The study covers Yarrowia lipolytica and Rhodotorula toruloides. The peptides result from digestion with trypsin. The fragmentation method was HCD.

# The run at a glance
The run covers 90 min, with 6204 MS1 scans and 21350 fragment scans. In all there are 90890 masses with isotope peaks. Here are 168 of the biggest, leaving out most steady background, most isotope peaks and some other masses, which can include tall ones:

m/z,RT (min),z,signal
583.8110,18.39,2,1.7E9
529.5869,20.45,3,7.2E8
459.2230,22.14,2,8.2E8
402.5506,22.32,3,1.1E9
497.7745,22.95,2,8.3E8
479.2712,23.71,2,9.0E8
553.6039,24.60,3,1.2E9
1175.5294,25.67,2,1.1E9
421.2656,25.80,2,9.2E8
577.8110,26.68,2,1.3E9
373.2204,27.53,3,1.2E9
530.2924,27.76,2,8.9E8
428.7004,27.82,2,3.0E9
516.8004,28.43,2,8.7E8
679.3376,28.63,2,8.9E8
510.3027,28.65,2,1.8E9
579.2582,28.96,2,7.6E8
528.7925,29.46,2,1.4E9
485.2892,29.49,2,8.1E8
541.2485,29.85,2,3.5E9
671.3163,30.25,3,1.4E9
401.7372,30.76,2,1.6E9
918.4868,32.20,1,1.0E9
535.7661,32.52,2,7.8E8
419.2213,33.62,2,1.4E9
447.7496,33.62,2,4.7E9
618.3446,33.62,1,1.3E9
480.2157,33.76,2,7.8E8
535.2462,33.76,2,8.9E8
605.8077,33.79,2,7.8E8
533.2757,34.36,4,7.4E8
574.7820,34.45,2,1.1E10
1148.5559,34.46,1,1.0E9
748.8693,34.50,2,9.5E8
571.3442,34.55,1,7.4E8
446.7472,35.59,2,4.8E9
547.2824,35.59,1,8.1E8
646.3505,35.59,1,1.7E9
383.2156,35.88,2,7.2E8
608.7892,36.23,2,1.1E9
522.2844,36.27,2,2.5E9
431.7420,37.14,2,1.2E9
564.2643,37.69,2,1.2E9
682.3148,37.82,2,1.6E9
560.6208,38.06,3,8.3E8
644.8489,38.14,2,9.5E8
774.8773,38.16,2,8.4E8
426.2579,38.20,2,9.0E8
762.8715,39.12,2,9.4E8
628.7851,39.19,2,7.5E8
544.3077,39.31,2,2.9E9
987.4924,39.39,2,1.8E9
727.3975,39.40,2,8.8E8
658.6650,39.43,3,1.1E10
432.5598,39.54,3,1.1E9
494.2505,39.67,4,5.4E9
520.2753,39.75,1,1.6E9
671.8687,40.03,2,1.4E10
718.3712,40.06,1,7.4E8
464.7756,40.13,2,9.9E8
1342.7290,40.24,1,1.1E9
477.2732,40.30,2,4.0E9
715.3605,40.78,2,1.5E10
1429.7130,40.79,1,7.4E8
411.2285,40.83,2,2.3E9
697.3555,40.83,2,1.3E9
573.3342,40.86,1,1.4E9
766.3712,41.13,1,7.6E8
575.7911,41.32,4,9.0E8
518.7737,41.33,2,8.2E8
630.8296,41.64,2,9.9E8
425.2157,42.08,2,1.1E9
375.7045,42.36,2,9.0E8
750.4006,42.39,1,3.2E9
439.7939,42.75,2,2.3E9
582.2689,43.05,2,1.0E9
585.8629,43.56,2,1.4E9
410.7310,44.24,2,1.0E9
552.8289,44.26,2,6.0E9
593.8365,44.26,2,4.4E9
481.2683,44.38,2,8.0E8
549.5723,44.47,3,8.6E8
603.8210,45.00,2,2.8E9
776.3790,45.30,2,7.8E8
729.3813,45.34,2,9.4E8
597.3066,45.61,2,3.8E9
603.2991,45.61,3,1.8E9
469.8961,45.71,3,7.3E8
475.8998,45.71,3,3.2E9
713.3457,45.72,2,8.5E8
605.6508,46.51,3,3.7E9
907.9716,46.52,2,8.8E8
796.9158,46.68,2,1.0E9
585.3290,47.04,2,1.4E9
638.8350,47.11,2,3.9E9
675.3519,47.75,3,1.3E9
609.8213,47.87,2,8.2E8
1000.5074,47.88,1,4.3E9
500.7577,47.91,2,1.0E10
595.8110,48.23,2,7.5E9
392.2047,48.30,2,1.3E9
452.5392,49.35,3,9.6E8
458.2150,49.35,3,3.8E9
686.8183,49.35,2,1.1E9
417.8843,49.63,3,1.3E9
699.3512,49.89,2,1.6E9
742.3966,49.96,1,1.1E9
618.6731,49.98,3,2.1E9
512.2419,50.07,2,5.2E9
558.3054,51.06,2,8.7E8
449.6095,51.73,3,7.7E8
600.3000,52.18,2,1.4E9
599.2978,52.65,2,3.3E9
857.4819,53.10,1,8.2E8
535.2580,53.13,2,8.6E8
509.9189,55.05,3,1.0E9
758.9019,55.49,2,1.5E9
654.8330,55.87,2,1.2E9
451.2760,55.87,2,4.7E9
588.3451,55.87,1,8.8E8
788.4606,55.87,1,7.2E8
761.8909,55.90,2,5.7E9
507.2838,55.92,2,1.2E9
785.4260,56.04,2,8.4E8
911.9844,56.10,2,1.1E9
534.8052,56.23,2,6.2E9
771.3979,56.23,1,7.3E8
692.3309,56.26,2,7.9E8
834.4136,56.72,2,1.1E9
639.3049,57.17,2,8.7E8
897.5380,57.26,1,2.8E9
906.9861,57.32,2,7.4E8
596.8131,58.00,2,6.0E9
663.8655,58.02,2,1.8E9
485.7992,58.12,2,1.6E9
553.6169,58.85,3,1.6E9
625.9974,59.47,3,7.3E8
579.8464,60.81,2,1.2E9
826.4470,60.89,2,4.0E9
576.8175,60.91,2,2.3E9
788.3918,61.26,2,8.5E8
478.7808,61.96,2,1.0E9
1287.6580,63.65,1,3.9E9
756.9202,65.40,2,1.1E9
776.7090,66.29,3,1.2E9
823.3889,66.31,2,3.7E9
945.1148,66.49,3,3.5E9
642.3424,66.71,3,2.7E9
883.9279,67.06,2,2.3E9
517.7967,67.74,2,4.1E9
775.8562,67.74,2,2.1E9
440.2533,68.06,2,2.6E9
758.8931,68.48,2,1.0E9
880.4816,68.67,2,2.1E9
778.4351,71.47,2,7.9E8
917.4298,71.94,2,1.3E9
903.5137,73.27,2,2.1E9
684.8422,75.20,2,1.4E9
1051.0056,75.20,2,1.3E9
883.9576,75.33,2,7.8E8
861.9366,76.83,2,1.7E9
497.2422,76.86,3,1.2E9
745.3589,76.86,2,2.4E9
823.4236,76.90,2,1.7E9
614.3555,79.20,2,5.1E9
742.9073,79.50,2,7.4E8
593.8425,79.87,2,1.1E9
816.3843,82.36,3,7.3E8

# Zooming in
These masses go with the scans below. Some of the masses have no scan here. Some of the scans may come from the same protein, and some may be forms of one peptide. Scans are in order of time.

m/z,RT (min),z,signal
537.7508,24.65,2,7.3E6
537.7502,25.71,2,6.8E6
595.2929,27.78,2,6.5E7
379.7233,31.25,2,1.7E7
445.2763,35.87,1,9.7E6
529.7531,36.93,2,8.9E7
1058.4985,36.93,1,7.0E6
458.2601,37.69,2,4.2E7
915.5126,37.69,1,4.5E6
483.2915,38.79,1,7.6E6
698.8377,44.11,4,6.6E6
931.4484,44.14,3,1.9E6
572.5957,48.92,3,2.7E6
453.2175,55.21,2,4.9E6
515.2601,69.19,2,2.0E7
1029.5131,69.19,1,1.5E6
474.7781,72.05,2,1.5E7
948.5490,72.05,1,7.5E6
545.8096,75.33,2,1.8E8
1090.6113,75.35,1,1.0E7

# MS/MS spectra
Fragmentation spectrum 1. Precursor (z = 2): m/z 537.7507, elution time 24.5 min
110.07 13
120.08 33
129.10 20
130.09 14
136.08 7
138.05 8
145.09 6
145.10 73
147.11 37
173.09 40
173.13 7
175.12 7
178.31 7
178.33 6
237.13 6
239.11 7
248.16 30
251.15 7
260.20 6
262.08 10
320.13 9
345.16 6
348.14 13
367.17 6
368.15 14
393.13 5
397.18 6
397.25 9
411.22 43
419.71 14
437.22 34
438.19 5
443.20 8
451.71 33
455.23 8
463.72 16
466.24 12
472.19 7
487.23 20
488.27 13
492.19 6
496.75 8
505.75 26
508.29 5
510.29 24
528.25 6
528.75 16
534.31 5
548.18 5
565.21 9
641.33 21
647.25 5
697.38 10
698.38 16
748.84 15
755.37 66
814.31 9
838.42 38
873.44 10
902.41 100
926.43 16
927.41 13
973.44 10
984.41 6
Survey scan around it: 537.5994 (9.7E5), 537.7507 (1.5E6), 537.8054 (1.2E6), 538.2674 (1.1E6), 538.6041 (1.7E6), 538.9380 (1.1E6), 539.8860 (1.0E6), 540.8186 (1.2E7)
Candidate: TAM[+15.9949]NMVYTK 99%
Ion assignments:
110.07 13 unknown
120.08 33 unknown
129.10 20 y(1)-H2O+
130.09 14 y(1)-NH3+
136.08 7 imm Y
138.05 8 unknown
145.09 6 unknown
145.10 73 a(2)+
147.11 37 y(1)+
173.09 40 b(2)+
173.13 7 unknown
175.12 7 unknown
178.31 7 unknown
178.33 6 unknown
237.13 6 unknown
239.11 7 unknown
248.16 30 y(2)+
251.15 7 unknown
260.20 6 unknown
262.08 10 internal M[+15.9949]N
320.13 9 b(3)+
345.16 6 internal NMV
348.14 13 unknown
367.17 6 unknown
368.15 14 unknown
393.13 5 internal M[+15.9949]NM
397.18 6 unknown
397.25 9 unknown
411.22 43 y(3)+
419.71 14 y(7)-CH4SO++
437.22 34 unknown
438.19 5 unknown
443.20 8 y(7)-NH3++
451.71 33 y(7)++
455.23 8 y(8)-CH4SO++
463.72 16 unknown
466.24 12 unknown
472.19 7 unknown
487.23 20 y(8)++
488.27 13 unknown
492.19 6 internal M[+15.9949]NMV
496.75 8 unknown
505.75 26 precursor-CH4SO++
508.29 5 unknown
510.29 24 y(4)+
528.25 6 unknown
528.75 16 precursor-H2O++
534.31 5 unknown
548.18 5 b(5)-NH3+
565.21 9 b(5)+
641.33 21 y(5)+
647.25 5 b(6)-NH3+
697.38 10 unknown
698.38 16 unknown
748.84 15 unknown
755.37 66 y(6)+
814.31 9 unknown
838.42 38 unknown
873.44 10 unknown
902.41 100 y(7)+
926.43 16 unknown
927.41 13 unknown
973.44 10 y(8)+
984.41 6 unknown

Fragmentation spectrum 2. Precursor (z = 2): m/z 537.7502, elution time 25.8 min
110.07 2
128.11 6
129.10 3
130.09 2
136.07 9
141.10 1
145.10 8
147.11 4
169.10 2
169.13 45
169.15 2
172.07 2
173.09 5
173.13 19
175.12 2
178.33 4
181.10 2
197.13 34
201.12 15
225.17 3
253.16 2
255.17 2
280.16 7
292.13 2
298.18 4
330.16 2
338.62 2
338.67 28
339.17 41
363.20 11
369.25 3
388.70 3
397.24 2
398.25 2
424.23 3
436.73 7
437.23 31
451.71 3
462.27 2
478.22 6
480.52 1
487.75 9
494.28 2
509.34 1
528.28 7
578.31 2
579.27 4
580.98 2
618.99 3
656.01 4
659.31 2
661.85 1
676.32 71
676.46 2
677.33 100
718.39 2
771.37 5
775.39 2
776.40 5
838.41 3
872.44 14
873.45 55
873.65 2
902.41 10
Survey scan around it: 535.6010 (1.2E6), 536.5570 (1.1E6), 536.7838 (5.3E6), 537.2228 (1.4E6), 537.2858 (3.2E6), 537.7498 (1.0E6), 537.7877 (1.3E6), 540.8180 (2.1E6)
The same precursor as scan 1. A modification may sit on another residue here, which would move the fragments between the two sites. Recurring here: that scan's b(2)+, y(1)+, y(7)+ and y(7)++.
Candidate: TAMNM[+15.9949]VYTK 90%
Ion assignments:
110.07 2 unknown
128.11 6 unknown
129.10 3 y(1)-H2O+
130.09 2 y(1)-NH3+
136.07 9 imm Y
141.10 1 unknown
145.10 8 a(2)+
147.11 4 y(1)+
169.10 2 unknown
169.13 45 unknown
169.15 2 unknown
172.07 2 unknown
173.09 5 b(2)+
173.13 19 unknown
175.12 2 unknown
178.33 4 unknown
181.10 2 unknown
197.13 34 unknown
201.12 15 unknown
225.17 3 unknown
253.16 2 unknown
255.17 2 unknown
280.16 7 unknown
292.13 2 unknown
298.18 4 unknown
330.16 2 unknown
338.62 2 unknown
338.67 28 unknown
339.17 41 unknown
363.20 11 unknown
369.25 3 unknown
388.70 3 unknown
397.24 2 unknown
398.25 2 unknown
424.23 3 unknown
436.73 7 unknown
437.23 31 unknown
451.71 3 y(7)++
462.27 2 unknown
478.22 6 y(8)-H2O++
480.52 1 unknown
487.75 9 unknown
494.28 2 unknown
509.34 1 unknown
528.28 7 unknown
578.31 2 unknown
579.27 4 unknown
580.98 2 unknown
618.99 3 unknown
656.01 4 unknown
659.31 2 unknown
661.85 1 unknown
676.32 71 unknown
676.46 2 unknown
677.33 100 unknown
718.39 2 unknown
771.37 5 y(6)+
775.39 2 unknown
776.40 5 unknown
838.41 3 y(7)-CH4SO+
872.44 14 unknown
873.45 55 unknown
873.65 2 unknown
902.41 10 y(7)+

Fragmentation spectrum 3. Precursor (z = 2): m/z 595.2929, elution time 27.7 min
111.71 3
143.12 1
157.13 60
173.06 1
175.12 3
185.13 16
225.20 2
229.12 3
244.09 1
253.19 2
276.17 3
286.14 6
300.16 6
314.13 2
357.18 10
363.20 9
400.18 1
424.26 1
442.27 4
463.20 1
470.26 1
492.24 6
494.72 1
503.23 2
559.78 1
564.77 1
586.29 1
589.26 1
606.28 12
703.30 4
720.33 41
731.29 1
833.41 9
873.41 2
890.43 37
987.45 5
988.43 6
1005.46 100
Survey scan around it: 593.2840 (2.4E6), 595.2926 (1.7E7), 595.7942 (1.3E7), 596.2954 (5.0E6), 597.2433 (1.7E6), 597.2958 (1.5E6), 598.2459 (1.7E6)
Candidate: AIDGLNNESTR 99%
Ion assignments:
111.71 3 unknown
143.12 1 unknown
157.13 60 a(2)+
173.06 1 internal DG
175.12 3 y(1)+
185.13 16 b(2)+
225.20 2 unknown
229.12 3 internal ID
244.09 1 internal NE
253.19 2 unknown
276.17 3 y(2)+
286.14 6 internal IDG
300.16 6 b(3)+
314.13 2 unknown
357.18 10 b(4)+
363.20 9 y(3)+
400.18 1 internal DGLN
424.26 1 unknown
442.27 4 a(5)+
463.20 1 unknown
470.26 1 b(5)+
492.24 6 y(4)+
494.72 1 y(9)-NH3++
503.23 2 y(9)++
559.78 1 y(10)++
564.77 1 unknown
586.29 1 precursor-H2O++
589.26 1 y(5)-NH3+
606.28 12 y(5)+
703.30 4 y(6)-NH3+
720.33 41 y(6)+
731.29 1 unknown
833.41 9 y(7)+
873.41 2 y(8)-NH3+
890.43 37 y(8)+
987.45 5 y(9)-H2O+
988.43 6 y(9)-NH3+
1005.46 100 y(9)+

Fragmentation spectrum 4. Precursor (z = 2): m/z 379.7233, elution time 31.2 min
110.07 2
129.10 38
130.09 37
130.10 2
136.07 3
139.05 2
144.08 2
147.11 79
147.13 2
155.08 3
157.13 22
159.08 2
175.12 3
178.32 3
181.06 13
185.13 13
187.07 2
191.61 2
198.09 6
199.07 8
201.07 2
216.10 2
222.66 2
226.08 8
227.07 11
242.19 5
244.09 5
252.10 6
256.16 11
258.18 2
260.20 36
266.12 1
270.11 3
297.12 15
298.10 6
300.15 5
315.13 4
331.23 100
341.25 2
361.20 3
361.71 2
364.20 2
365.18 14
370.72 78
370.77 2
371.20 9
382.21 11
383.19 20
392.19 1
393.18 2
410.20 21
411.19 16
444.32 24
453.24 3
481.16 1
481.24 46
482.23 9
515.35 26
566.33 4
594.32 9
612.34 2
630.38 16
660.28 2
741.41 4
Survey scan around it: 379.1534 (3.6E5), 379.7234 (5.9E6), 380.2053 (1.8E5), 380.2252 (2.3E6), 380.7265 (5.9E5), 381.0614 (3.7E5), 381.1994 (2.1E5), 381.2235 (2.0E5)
Candidate: QDAIALK 99%
Ion assignments:
110.07 2 unknown
129.10 38 y(1)-H2O+
130.09 37 y(1)-NH3+
130.10 2 unknown
136.07 3 unknown
139.05 2 unknown
144.08 2 unknown
147.11 79 y(1)+
147.13 2 unknown
155.08 3 unknown
157.13 22 internal AI-CO
159.08 2 internal DA-CO
175.12 3 unknown
178.32 3 unknown
181.06 13 unknown
185.13 13 internal AI
187.07 2 internal DA
191.61 2 unknown
198.09 6 unknown
199.07 8 unknown
201.07 2 unknown
216.10 2 a(2)+
222.66 2 y(4)++
226.08 8 b(2)-H2O+
227.07 11 b(2)-NH3+
242.19 5 y(2)-H2O+
244.09 5 b(2)+
252.10 6 unknown
256.16 11 internal AIA
258.18 2 y(5)++
260.20 36 y(2)+
266.12 1 unknown
270.11 3 unknown
297.12 15 b(3)-H2O+
298.10 6 b(3)-NH3+
300.15 5 internal DAI
315.13 4 b(3)+
331.23 100 y(3)+
341.25 2 unknown
361.20 3 unknown
361.71 2 unknown
364.20 2 unknown
365.18 14 unknown
370.72 78 precursor-H2O++
370.77 2 unknown
371.20 9 unknown
382.21 11 unknown
383.19 20 unknown
392.19 1 unknown
393.18 2 unknown
410.20 21 b(4)-H2O+
411.19 16 b(4)-NH3+
444.32 24 y(4)+
453.24 3 unknown
481.16 1 unknown
481.24 46 b(5)-H2O+
482.23 9 b(5)-NH3+
515.35 26 y(5)+
566.33 4 unknown
594.32 9 b(6)-H2O+
612.34 2 unknown
630.38 16 y(6)+
660.28 2 unknown
741.41 4 unknown

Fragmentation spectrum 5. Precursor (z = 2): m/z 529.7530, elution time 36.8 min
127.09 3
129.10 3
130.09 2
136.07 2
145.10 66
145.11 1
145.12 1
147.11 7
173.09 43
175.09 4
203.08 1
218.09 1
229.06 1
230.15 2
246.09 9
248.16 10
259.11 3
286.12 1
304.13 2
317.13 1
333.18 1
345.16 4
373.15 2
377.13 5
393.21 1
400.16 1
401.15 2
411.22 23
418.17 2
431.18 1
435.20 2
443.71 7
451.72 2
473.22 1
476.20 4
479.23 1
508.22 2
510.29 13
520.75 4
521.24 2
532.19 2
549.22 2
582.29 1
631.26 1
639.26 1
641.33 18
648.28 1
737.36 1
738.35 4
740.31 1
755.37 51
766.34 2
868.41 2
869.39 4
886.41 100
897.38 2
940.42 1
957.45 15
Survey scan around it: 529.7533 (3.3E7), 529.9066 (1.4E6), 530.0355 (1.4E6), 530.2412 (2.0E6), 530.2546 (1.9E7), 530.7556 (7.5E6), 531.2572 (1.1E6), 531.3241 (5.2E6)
Against scan 2, the neutral mass is about 15.99 Da lighter. Shared peaks include scan 2's b(2)+ and y(1)+. Moved by the same mass, divided by the ion's charge: that scan's y(6)+ to 755.37, y(7)+ to 886.41, y(7)++ to 443.71.
Candidate: TAMNMVYTK 99%
Ion assignments:
127.09 3 unknown
129.10 3 y(1)-H2O+
130.09 2 y(1)-NH3+
136.07 2 imm Y
145.10 66 a(2)+
145.11 1 unknown
145.12 1 unknown
147.11 7 y(1)+
173.09 43 b(2)+
175.09 4 internal AM-CO
203.08 1 internal AM
218.09 1 internal MN-CO
229.06 1 unknown
230.15 2 y(2)-H2O+
246.09 9 internal MN
248.16 10 y(2)+
259.11 3 unknown
286.12 1 b(3)-H2O+
304.13 2 b(3)+
317.13 1 internal AMN
333.18 1 unknown
345.16 4 internal NMV
373.15 2 unknown
377.13 5 internal MNM
393.21 1 y(3)-H2O+
400.16 1 b(4)-H2O+
401.15 2 b(4)-NH3+
411.22 23 y(3)+
418.17 2 b(4)+
431.18 1 unknown
435.20 2 y(7)-NH3++
443.71 7 y(7)++
451.72 2 unknown
473.22 1 unknown
476.20 4 internal MNMV
479.23 1 y(8)++
508.22 2 internal NMVY
510.29 13 y(4)+
520.75 4 precursor-H2O++
521.24 2 precursor-NH3++
532.19 2 b(5)-NH3+
549.22 2 b(5)+
582.29 1 unknown
631.26 1 b(6)-NH3+
639.26 1 unknown
641.33 18 y(5)+
648.28 1 b(6)+
737.36 1 y(6)-H2O+
738.35 4 y(6)-NH3+
740.31 1 unknown
755.37 51 y(6)+
766.34 2 unknown
868.41 2 y(7)-H2O+
869.39 4 y(7)-NH3+
886.41 100 y(7)+
897.38 2 unknown
940.42 1 y(8)-NH3+
957.45 15 y(8)+

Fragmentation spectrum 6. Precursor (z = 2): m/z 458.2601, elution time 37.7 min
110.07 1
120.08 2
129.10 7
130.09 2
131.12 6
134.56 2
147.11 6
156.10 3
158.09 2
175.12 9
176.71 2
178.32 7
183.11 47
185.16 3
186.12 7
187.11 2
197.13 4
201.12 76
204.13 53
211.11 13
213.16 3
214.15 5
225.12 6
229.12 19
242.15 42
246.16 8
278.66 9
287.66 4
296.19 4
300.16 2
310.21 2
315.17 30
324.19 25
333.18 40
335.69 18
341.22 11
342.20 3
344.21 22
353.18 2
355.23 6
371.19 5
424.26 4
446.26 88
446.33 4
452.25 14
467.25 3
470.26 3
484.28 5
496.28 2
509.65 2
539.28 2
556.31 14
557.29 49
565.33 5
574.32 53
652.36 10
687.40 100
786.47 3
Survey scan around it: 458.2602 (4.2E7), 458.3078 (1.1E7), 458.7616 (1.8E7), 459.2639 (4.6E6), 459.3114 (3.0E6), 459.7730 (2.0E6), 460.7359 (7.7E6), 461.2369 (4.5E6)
Candidate: EVLQIEGK 99%
Ion assignments:
110.07 1 unknown
120.08 2 unknown
129.10 7 y(1)-H2O+
130.09 2 y(1)-NH3+
131.12 6 unknown
134.56 2 unknown
147.11 6 y(1)+
156.10 3 unknown
158.09 2 unknown
175.12 9 unknown
176.71 2 unknown
178.32 7 unknown
183.11 47 unknown
185.16 3 internal VL-CO
186.12 7 y(2)-H2O+
187.11 2 y(2)-NH3+
197.13 4 unknown
201.12 76 a(2)+
204.13 53 y(2)+
211.11 13 b(2)-H2O+
213.16 3 internal VL
214.15 5 internal LQ-CO
225.12 6 unknown
229.12 19 b(2)+
242.15 42 internal LQ
246.16 8 unknown
278.66 9 y(5)-H2O++
287.66 4 y(5)++
296.19 4 unknown
300.16 2 unknown
310.21 2 unknown
315.17 30 y(3)-H2O+
324.19 25 b(3)-H2O+
333.18 40 y(3)+
335.69 18 y(6)-NH3++
341.22 11 internal VLQ
342.20 3 b(3)+
344.21 22 y(6)++
353.18 2 internal QIE-H2O
355.23 6 internal LQI
371.19 5 internal QIE
424.26 4 unknown
446.26 88 y(4)+
446.33 4 unknown
452.25 14 b(4)-H2O+
467.25 3 unknown
470.26 3 b(4)+
484.28 5 internal LQIE
496.28 2 unknown
509.65 2 unknown
539.28 2 unknown
556.31 14 y(5)-H2O+
557.29 49 y(5)-NH3+
565.33 5 b(5)-H2O+
574.32 53 y(5)+
652.36 10 unknown
687.40 100 y(6)+
786.47 3 y(7)+

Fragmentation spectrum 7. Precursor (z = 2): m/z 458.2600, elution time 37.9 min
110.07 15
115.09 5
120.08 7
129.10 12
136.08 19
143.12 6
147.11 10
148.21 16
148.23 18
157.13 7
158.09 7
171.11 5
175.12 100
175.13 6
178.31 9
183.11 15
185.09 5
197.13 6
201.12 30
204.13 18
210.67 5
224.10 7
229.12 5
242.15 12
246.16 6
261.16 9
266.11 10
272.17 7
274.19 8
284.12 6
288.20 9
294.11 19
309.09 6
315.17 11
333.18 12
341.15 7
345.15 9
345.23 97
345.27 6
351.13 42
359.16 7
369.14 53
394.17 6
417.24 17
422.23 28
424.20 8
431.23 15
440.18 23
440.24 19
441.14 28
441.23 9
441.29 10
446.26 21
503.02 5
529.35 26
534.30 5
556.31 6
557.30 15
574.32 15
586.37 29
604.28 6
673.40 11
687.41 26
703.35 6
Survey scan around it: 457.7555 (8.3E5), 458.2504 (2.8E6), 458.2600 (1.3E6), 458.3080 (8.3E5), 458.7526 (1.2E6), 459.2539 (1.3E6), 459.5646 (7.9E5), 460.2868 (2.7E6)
Same precursor as scan 6 and at about the same time. Shared peaks include scan 6's b(2)+, y(1)+, y(2)+, y(3)+, y(4)+, y(5)+ and y(6)+.
Candidate: EVLQIEGK 99%
Ion assignments:
110.07 15 unknown
115.09 5 unknown
120.08 7 unknown
129.10 12 y(1)-H2O+
136.08 19 unknown
143.12 6 unknown
147.11 10 y(1)+
148.21 16 unknown
148.23 18 unknown
157.13 7 unknown
158.09 7 unknown
171.11 5 unknown
175.12 100 unknown
175.13 6 unknown
178.31 9 unknown
183.11 15 unknown
185.09 5 unknown
197.13 6 unknown
201.12 30 a(2)+
204.13 18 y(2)+
210.67 5 unknown
224.10 7 unknown
229.12 5 b(2)+
242.15 12 unknown
246.16 6 unknown
261.16 9 unknown
266.11 10 unknown
272.17 7 unknown
274.19 8 unknown
284.12 6 unknown
288.20 9 unknown
294.11 19 unknown
309.09 6 unknown
315.17 11 y(3)-H2O+
333.18 12 y(3)+
341.15 7 unknown
345.15 9 unknown
345.23 97 unknown
345.27 6 unknown
351.13 42 unknown
359.16 7 unknown
369.14 53 unknown
394.17 6 unknown
417.24 17 unknown
422.23 28 unknown
424.20 8 unknown
431.23 15 unknown
440.18 23 unknown
440.24 19 unknown
441.14 28 unknown
441.23 9 unknown
441.29 10 unknown
446.26 21 y(4)+
503.02 5 unknown
529.35 26 unknown
534.30 5 unknown
556.31 6 y(5)-H2O+
557.30 15 y(5)-NH3+
574.32 15 y(5)+
586.37 29 unknown
604.28 6 unknown
673.40 11 unknown
687.41 26 y(6)+
703.35 6 unknown

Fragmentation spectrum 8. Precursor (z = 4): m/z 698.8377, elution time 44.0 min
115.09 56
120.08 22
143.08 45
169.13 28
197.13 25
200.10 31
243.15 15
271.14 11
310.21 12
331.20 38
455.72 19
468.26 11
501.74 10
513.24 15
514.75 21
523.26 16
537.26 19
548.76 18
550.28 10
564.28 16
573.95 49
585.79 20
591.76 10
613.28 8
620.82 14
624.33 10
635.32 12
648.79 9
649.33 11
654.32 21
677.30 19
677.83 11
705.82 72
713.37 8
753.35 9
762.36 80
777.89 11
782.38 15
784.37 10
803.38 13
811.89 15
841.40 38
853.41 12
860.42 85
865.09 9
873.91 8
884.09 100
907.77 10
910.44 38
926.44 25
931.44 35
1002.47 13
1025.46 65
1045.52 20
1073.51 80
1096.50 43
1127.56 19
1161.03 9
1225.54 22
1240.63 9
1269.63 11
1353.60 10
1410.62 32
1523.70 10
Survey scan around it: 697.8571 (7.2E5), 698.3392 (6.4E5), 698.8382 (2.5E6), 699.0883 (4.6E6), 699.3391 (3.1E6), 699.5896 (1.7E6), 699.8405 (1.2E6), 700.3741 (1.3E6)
Candidate: AAGAGGRPGSSGFPVLGGAEAN[+0.9840]GAQGEHPSK 99%
Ion assignments:
115.09 56 a(2)+
120.08 22 imm F
143.08 45 b(2)+
169.13 28 internal PV-CO
197.13 25 internal PV
200.10 31 b(3)+
243.15 15 a(4)+
271.14 11 b(4)+
310.21 12 internal PVL
331.20 38 y(3)+
455.72 19 y(9)++
468.26 11 y(4)+
501.74 10 unknown
513.24 15 y(10)++
514.75 21 unknown
523.26 16 unknown
537.26 19 b(13)++
548.76 18 y(11)++
550.28 10 unknown
564.28 16 unknown
573.95 49 y(18)+++
585.79 20 b(14)++
591.76 10 unknown
613.28 8 y(12)++
620.82 14 unknown
624.33 10 unknown
635.32 12 b(15)++
648.79 9 y(13)++
649.33 11 unknown
654.32 21 y(6)+
677.30 19 y(14)++
677.83 11 unknown
705.82 72 y(15)++
713.37 8 unknown
753.35 9 y(16)-H2O++
762.36 80 y(16)++
777.89 11 unknown
782.38 15 b(10)+
784.37 10 unknown
803.38 13 y(25)+++
811.89 15 y(17)++
841.40 38 y(27)+++
853.41 12 y(8)+
860.42 85 y(18)++
865.09 9 y(28)+++
873.91 8 unknown
884.09 100 y(29)+++
907.77 10 y(30)+++
910.44 38 y(9)+
926.44 25 b(12)+
931.44 35 unknown
1002.47 13 unknown
1025.46 65 y(10)+
1045.52 20 a(13)+
1073.51 80 b(13)+
1096.50 43 y(11)+
1127.56 19 unknown
1161.03 9 unknown
1225.54 22 y(12)+
1240.63 9 unknown
1269.63 11 b(15)+
1353.60 10 y(14)+
1410.62 32 y(15)+
1523.70 10 y(16)+

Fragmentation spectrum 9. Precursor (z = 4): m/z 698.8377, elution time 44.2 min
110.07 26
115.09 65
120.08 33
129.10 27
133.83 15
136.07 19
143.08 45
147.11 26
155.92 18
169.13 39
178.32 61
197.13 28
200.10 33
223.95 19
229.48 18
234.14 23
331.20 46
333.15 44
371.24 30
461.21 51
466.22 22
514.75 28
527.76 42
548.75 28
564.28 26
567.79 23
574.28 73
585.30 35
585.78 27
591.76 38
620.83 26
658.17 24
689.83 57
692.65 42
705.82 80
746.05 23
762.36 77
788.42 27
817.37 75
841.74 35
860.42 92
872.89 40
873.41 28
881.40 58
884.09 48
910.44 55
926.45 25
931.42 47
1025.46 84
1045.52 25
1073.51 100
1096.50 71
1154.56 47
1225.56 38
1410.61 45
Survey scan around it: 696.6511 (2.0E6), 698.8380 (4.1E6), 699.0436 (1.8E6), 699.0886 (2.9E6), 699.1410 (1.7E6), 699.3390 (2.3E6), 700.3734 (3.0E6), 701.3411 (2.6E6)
Same precursor as scan 8 and at about the same time. The peaks in common include scan 8's y(11)+, y(11)++, y(12)+, y(15)+, y(15)++, y(16)++, y(18)++ and y(29)+++.
Candidate: AAGAGGRPGSSGFPVLGGAEAN[+0.9840]GAQGEHPSK 85%; other 15%
Ion assignments:
110.07 26 imm H
115.09 65 a(2)+
120.08 33 imm F
129.10 27 y(1)-H2O+
133.83 15 unknown
136.07 19 unknown
143.08 45 b(2)+
147.11 26 y(1)+
155.92 18 unknown
169.13 39 internal PV-CO
178.32 61 unknown
197.13 28 internal PV
200.10 33 b(3)+
223.95 19 unknown
229.48 18 unknown
234.14 23 y(2)+
331.20 46 y(3)+
333.15 44 unknown
371.24 30 unknown
461.21 51 unknown
466.22 22 unknown
514.75 28 unknown
527.76 42 unknown
548.75 28 y(11)++
564.28 26 unknown
567.79 23 unknown
574.28 73 unknown
585.30 35 unknown
585.78 27 b(14)++
591.76 38 unknown
620.83 26 unknown
658.17 24 unknown
689.83 57 unknown
692.65 42 unknown
705.82 80 y(15)++
746.05 23 unknown
762.36 77 y(16)++
788.42 27 unknown
817.37 75 unknown
841.74 35 unknown
860.42 92 y(18)++
872.89 40 unknown
873.41 28 unknown
881.40 58 unknown
884.09 48 y(29)+++
910.44 55 y(9)+
926.45 25 b(12)+
931.42 47 unknown
1025.46 84 y(10)+
1045.52 25 unknown
1073.51 100 b(13)+
1096.50 71 y(11)+
1154.56 47 unknown
1225.56 38 y(12)+
1410.61 45 y(15)+

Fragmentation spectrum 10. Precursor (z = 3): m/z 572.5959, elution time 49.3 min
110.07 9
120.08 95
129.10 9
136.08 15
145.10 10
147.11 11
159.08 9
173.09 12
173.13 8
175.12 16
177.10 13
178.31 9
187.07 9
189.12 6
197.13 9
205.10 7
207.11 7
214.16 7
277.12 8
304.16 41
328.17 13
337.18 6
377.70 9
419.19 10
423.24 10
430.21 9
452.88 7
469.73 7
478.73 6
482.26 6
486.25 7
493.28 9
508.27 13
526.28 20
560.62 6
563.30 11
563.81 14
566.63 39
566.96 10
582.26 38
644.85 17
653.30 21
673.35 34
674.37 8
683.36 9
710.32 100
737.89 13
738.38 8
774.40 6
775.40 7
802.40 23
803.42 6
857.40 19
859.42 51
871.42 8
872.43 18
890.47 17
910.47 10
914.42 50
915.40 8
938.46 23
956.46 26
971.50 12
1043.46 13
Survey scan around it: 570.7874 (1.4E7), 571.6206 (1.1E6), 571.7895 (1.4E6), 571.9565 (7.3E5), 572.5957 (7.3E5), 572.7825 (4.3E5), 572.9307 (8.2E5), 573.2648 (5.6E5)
Candidate: GRGGPTFEGFGAYDER 99%
Ion assignments:
110.07 9 unknown
120.08 95 imm F
129.10 9 unknown
136.08 15 imm Y
145.10 10 unknown
147.11 11 unknown
159.08 9 internal EG-CO
173.09 12 unknown
173.13 8 unknown
175.12 16 y(1)+
177.10 13 internal GF-CO
178.31 9 unknown
187.07 9 internal EG
189.12 6 unknown
197.13 9 unknown
205.10 7 internal GF
207.11 7 unknown
214.16 7 unknown
277.12 8 internal FE
304.16 41 y(2)+
328.17 13 b(4)+
337.18 6 b(7)++
377.70 9 unknown
419.19 10 y(3)+
423.24 10 unknown
430.21 9 b(9)++
452.88 7 unknown
469.73 7 unknown
478.73 6 unknown
482.26 6 unknown
486.25 7 unknown
493.28 9 unknown
508.27 13 b(6)-H2O+
526.28 20 b(6)+
560.62 6 unknown
563.30 11 unknown
563.81 14 unknown
566.63 39 unknown
566.96 10 unknown
582.26 38 y(4)+
644.85 17 unknown
653.30 21 y(5)+
673.35 34 b(7)+
674.37 8 unknown
683.36 9 unknown
710.32 100 y(6)+
737.89 13 unknown
738.38 8 unknown
774.40 6 a(8)+
775.40 7 unknown
802.40 23 b(8)+
803.42 6 unknown
857.40 19 y(7)+
859.42 51 b(9)+
871.42 8 unknown
872.43 18 unknown
890.47 17 unknown
910.47 10 unknown
914.42 50 y(8)+
915.40 8 unknown
938.46 23 unknown
956.46 26 unknown
971.50 12 unknown
1043.46 13 y(9)+

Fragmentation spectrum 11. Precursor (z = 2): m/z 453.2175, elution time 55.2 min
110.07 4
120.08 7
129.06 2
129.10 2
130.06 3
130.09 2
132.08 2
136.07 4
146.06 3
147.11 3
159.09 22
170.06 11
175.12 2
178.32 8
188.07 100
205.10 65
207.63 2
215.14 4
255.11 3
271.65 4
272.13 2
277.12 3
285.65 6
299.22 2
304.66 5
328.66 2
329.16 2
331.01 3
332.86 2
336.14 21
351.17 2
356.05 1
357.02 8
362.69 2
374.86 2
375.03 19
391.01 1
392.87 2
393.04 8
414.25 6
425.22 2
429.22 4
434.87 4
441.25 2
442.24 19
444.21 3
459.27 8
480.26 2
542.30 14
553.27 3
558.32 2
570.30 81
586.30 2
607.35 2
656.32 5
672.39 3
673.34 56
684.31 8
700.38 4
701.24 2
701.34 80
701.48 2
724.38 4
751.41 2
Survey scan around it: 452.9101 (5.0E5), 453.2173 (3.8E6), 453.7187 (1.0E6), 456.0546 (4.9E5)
Candidate: DRGIQMW 95%
Ion assignments:
110.07 4 unknown
120.08 7 unknown
129.06 2 unknown
129.10 2 unknown
130.06 3 unknown
130.09 2 unknown
132.08 2 unknown
136.07 4 unknown
146.06 3 unknown
147.11 3 unknown
159.09 22 imm W
170.06 11 unknown
175.12 2 unknown
178.32 8 unknown
188.07 100 unknown
205.10 65 y(1)+
207.63 2 unknown
215.14 4 unknown
255.11 3 b(2)-NH3+
271.65 4 unknown
272.13 2 b(2)+
277.12 3 unknown
285.65 6 b(5)++
299.22 2 unknown
304.66 5 unknown
328.66 2 unknown
329.16 2 b(3)+
331.01 3 unknown
332.86 2 unknown
336.14 21 y(2)+
351.17 2 b(6)++
356.05 1 unknown
357.02 8 unknown
362.69 2 unknown
374.86 2 unknown
375.03 19 unknown
391.01 1 unknown
392.87 2 unknown
393.04 8 unknown
414.25 6 a(4)+
425.22 2 b(4)-NH3+
429.22 4 unknown
434.87 4 unknown
441.25 2 unknown
442.24 19 b(4)+
444.21 3 precursor-H2O++
459.27 8 unknown
480.26 2 unknown
542.30 14 a(5)+
553.27 3 b(5)-NH3+
558.32 2 unknown
570.30 81 b(5)+
586.30 2 unknown
607.35 2 unknown
656.32 5 unknown
672.39 3 unknown
673.34 56 a(6)+
684.31 8 b(6)-NH3+
700.38 4 unknown
701.24 2 unknown
701.34 80 b(6)+
701.48 2 unknown
724.38 4 unknown
751.41 2 unknown

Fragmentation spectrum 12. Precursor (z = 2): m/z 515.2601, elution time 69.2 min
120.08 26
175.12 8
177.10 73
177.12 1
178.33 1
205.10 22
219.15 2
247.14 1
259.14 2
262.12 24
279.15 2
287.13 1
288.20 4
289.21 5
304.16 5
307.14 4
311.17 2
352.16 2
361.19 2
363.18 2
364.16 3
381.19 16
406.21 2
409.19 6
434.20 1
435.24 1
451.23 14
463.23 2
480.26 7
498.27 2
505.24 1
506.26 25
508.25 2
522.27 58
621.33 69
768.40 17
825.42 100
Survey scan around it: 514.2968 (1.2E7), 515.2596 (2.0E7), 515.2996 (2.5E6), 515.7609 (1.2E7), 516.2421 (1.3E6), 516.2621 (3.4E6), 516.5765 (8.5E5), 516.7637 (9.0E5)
Candidate: GFGFVAFER 99%
Ion assignments:
120.08 26 imm F
175.12 8 y(1)+
177.10 73 a(2)+
177.12 1 unknown
178.33 1 unknown
205.10 22 b(2)+
219.15 2 internal FV-CO
247.14 1 internal FV
259.14 2 unknown
262.12 24 b(3)+
279.15 2 unknown
287.13 1 y(2)-NH3+
288.20 4 unknown
289.21 5 unknown
304.16 5 y(2)+
307.14 4 unknown
311.17 2 y(5)++
352.16 2 internal FGF
361.19 2 unknown
363.18 2 unknown
364.16 3 unknown
381.19 16 a(4)+
406.21 2 unknown
409.19 6 b(4)+
434.20 1 y(3)-NH3+
435.24 1 unknown
451.23 14 y(3)+
463.23 2 unknown
480.26 7 a(5)+
498.27 2 unknown
505.24 1 y(4)-NH3+
506.26 25 precursor-H2O++
508.25 2 b(5)+
522.27 58 y(4)+
621.33 69 y(5)+
768.40 17 y(6)+
825.42 100 y(7)+

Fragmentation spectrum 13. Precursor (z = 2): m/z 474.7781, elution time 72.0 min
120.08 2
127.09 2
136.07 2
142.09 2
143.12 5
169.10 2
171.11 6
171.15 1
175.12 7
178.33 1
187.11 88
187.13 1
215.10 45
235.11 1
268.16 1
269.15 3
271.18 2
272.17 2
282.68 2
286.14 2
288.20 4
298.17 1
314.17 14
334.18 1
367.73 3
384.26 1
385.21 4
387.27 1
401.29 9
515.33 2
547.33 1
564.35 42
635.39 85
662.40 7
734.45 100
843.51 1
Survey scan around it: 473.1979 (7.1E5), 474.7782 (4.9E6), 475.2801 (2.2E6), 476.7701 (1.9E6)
Candidate: DVVAYLLR 99%
Ion assignments:
120.08 2 unknown
127.09 2 unknown
136.07 2 imm Y
142.09 2 unknown
143.12 5 internal VA-CO
169.10 2 unknown
171.11 6 internal VA
171.15 1 unknown
175.12 7 y(1)+
178.33 1 unknown
187.11 88 a(2)+
187.13 1 unknown
215.10 45 b(2)+
235.11 1 internal AY
268.16 1 unknown
269.15 3 unknown
271.18 2 y(2)-NH3+
272.17 2 unknown
282.68 2 y(4)++
286.14 2 unknown
288.20 4 y(2)+
298.17 1 unknown
314.17 14 b(3)+
334.18 1 internal VAY
367.73 3 y(6)++
384.26 1 y(3)-NH3+
385.21 4 b(4)+
387.27 1 unknown
401.29 9 y(3)+
515.33 2 unknown
547.33 1 y(4)-NH3+
564.35 42 y(4)+
635.39 85 y(5)+
662.40 7 unknown
734.45 100 y(6)+
843.51 1 unknown

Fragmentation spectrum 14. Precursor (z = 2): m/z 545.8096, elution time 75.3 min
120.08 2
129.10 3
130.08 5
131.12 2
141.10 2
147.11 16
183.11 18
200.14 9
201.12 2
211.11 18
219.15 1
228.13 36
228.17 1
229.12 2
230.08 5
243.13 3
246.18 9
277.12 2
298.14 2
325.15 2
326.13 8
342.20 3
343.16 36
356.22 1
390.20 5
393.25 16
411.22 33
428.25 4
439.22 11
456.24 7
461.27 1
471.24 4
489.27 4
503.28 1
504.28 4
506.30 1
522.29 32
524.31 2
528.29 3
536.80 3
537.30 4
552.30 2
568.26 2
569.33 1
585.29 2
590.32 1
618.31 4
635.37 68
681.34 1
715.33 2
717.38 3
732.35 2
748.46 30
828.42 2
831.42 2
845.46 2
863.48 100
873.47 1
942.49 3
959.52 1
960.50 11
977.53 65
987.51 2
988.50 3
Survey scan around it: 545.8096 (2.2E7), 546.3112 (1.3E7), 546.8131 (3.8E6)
Candidate: LNDLLEFVK 99%
Ion assignments:
120.08 2 imm F
129.10 3 y(1)-H2O+
130.08 5 y(1)-NH3+
131.12 2 unknown
141.10 2 unknown
147.11 16 y(1)+
183.11 18 unknown
200.14 9 a(2)+
201.12 2 internal DL-CO
211.11 18 b(2)-NH3+
219.15 1 unknown
228.13 36 b(2)+
228.17 1 unknown
229.12 2 internal DL
230.08 5 internal ND
243.13 3 internal LE
246.18 9 y(2)+
277.12 2 internal EF
298.14 2 unknown
325.15 2 b(3)-H2O+
326.13 8 b(3)-NH3+
342.20 3 internal DLL
343.16 36 b(3)+
356.22 1 internal LLE
390.20 5 internal LEF
393.25 16 y(3)+
411.22 33 unknown
428.25 4 a(4)+
439.22 11 b(4)-NH3+
456.24 7 b(4)+
461.27 1 unknown
471.24 4 internal DLLE
489.27 4 y(8)++
503.28 1 internal LLEF
504.28 4 y(4)-H2O+
506.30 1 unknown
522.29 32 y(4)+
524.31 2 unknown
528.29 3 unknown
536.80 3 precursor-H2O++
537.30 4 precursor-NH3++
552.30 2 b(5)-NH3+
568.26 2 unknown
569.33 1 b(5)+
585.29 2 unknown
590.32 1 unknown
618.31 4 unknown
635.37 68 y(5)+
681.34 1 b(6)-NH3+
715.33 2 unknown
717.38 3 unknown
732.35 2 unknown
748.46 30 y(6)+
828.42 2 b(7)-NH3+
831.42 2 unknown
845.46 2 unknown
863.48 100 y(7)+
873.47 1 unknown
942.49 3 unknown
959.52 1 y(8)-H2O+
960.50 11 y(8)-NH3+
977.53 65 y(8)+
987.51 2 unknown
988.50 3 unknown

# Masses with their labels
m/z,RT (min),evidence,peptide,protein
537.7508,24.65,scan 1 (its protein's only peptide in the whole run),TAM[+15.9949]NMVYTK,Aflatoxin biosynthesis ketoreductase nor-1 (A0A0K3CAK8) (rests on one peptide)
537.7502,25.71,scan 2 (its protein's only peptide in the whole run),TAMNM[+15.9949]VYTK,Aflatoxin biosynthesis ketoreductase nor-1 (A0A0K3CAK8) (rests on one peptide)
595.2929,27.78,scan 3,AIDGLNNESTR,ATP synthase mitochondrial F1 complex assembly factor 2 (A0A2T0A6U4)
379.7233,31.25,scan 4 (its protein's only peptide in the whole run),QDAIALK,RHTO0S09e02322g2_1 (A0A061B3B1) (rests on one peptide)
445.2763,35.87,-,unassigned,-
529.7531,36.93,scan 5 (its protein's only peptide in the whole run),TAMNMVYTK,Aflatoxin biosynthesis ketoreductase nor-1 (A0A0K3CAK8) (rests on one peptide)
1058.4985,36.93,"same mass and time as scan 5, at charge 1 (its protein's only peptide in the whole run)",TAMNMVYTK,Aflatoxin biosynthesis ketoreductase nor-1 (A0A0K3CAK8) (rests on one peptide)
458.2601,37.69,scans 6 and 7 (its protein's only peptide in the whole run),EVLQIEGK,Proteophosphoglycan ppg4 (A0A0K3CKI1) (rests on one peptide)
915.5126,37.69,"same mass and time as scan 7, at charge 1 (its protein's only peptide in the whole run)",EVLQIEGK,Proteophosphoglycan ppg4 (A0A0K3CKI1) (rests on one peptide)
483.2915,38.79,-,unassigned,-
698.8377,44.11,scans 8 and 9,AAGAGGRPGSSGFPVLGGAEAN[+0.9840]GAQGEHPSK,WD40-repeat-containing domain protein (A0A2S9ZVW7)
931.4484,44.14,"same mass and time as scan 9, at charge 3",AAGAGGRPGSSGFPVLGGAEAN[+0.9840]GAQGEHPSK,WD40-repeat-containing domain protein (A0A2S9ZVW7)
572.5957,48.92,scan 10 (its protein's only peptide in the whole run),GRGGPTFEGFGAYDER,BY PROTMAP: gi|472585603|gb|EMS23154.1| splicing factor U2AF 65 kDa subunit [Rhodosporidium toruloides NP11] gi|647400712|emb|CDR46411.1| RHTO0S12e04170g1_1 [Rhodosporidium toruloides] (A0A0K3CPQ8) (rests on one peptide)
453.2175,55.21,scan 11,DRGIQMW,WD40-repeat-containing domain protein (A0A2S9ZVW7)
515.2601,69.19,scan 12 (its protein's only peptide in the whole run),GFGFVAFER,RRM domain-containing protein (A0A2T0A3C2) (rests on one peptide)
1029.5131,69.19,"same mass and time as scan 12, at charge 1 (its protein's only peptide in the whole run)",GFGFVAFER,RRM domain-containing protein (A0A2T0A3C2) (rests on one peptide)
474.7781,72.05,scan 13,DVVAYLLR,ATP synthase mitochondrial F1 complex assembly factor 2 (A0A2T0A6U4)
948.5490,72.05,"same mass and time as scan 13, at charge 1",DVVAYLLR,ATP synthase mitochondrial F1 complex assembly factor 2 (A0A2T0A6U4)
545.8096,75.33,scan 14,LNDLLEFVK,WD40-repeat-containing domain protein (A0A2S9ZVW7)
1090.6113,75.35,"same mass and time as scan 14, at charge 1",LNDLLEFVK,WD40-repeat-containing domain protein (A0A2S9ZVW7)

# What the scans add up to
- Scans 3 and 13: 2 peptides of ATP synthase mitochondrial F1 complex assembly factor 2 (AAT19DRAFT_15287, A0A2T0A6U4). These scans cover residues 116-126 and 128-135 of its 282 residues.
- Scans 8, 9, 11 and 14: 3 peptides of WD40-repeat-containing domain protein (AAT19DRAFT_11894, A0A2S9ZVW7). These scans cover residues 108-116, 202-232 and 613-619 of its 669 residues.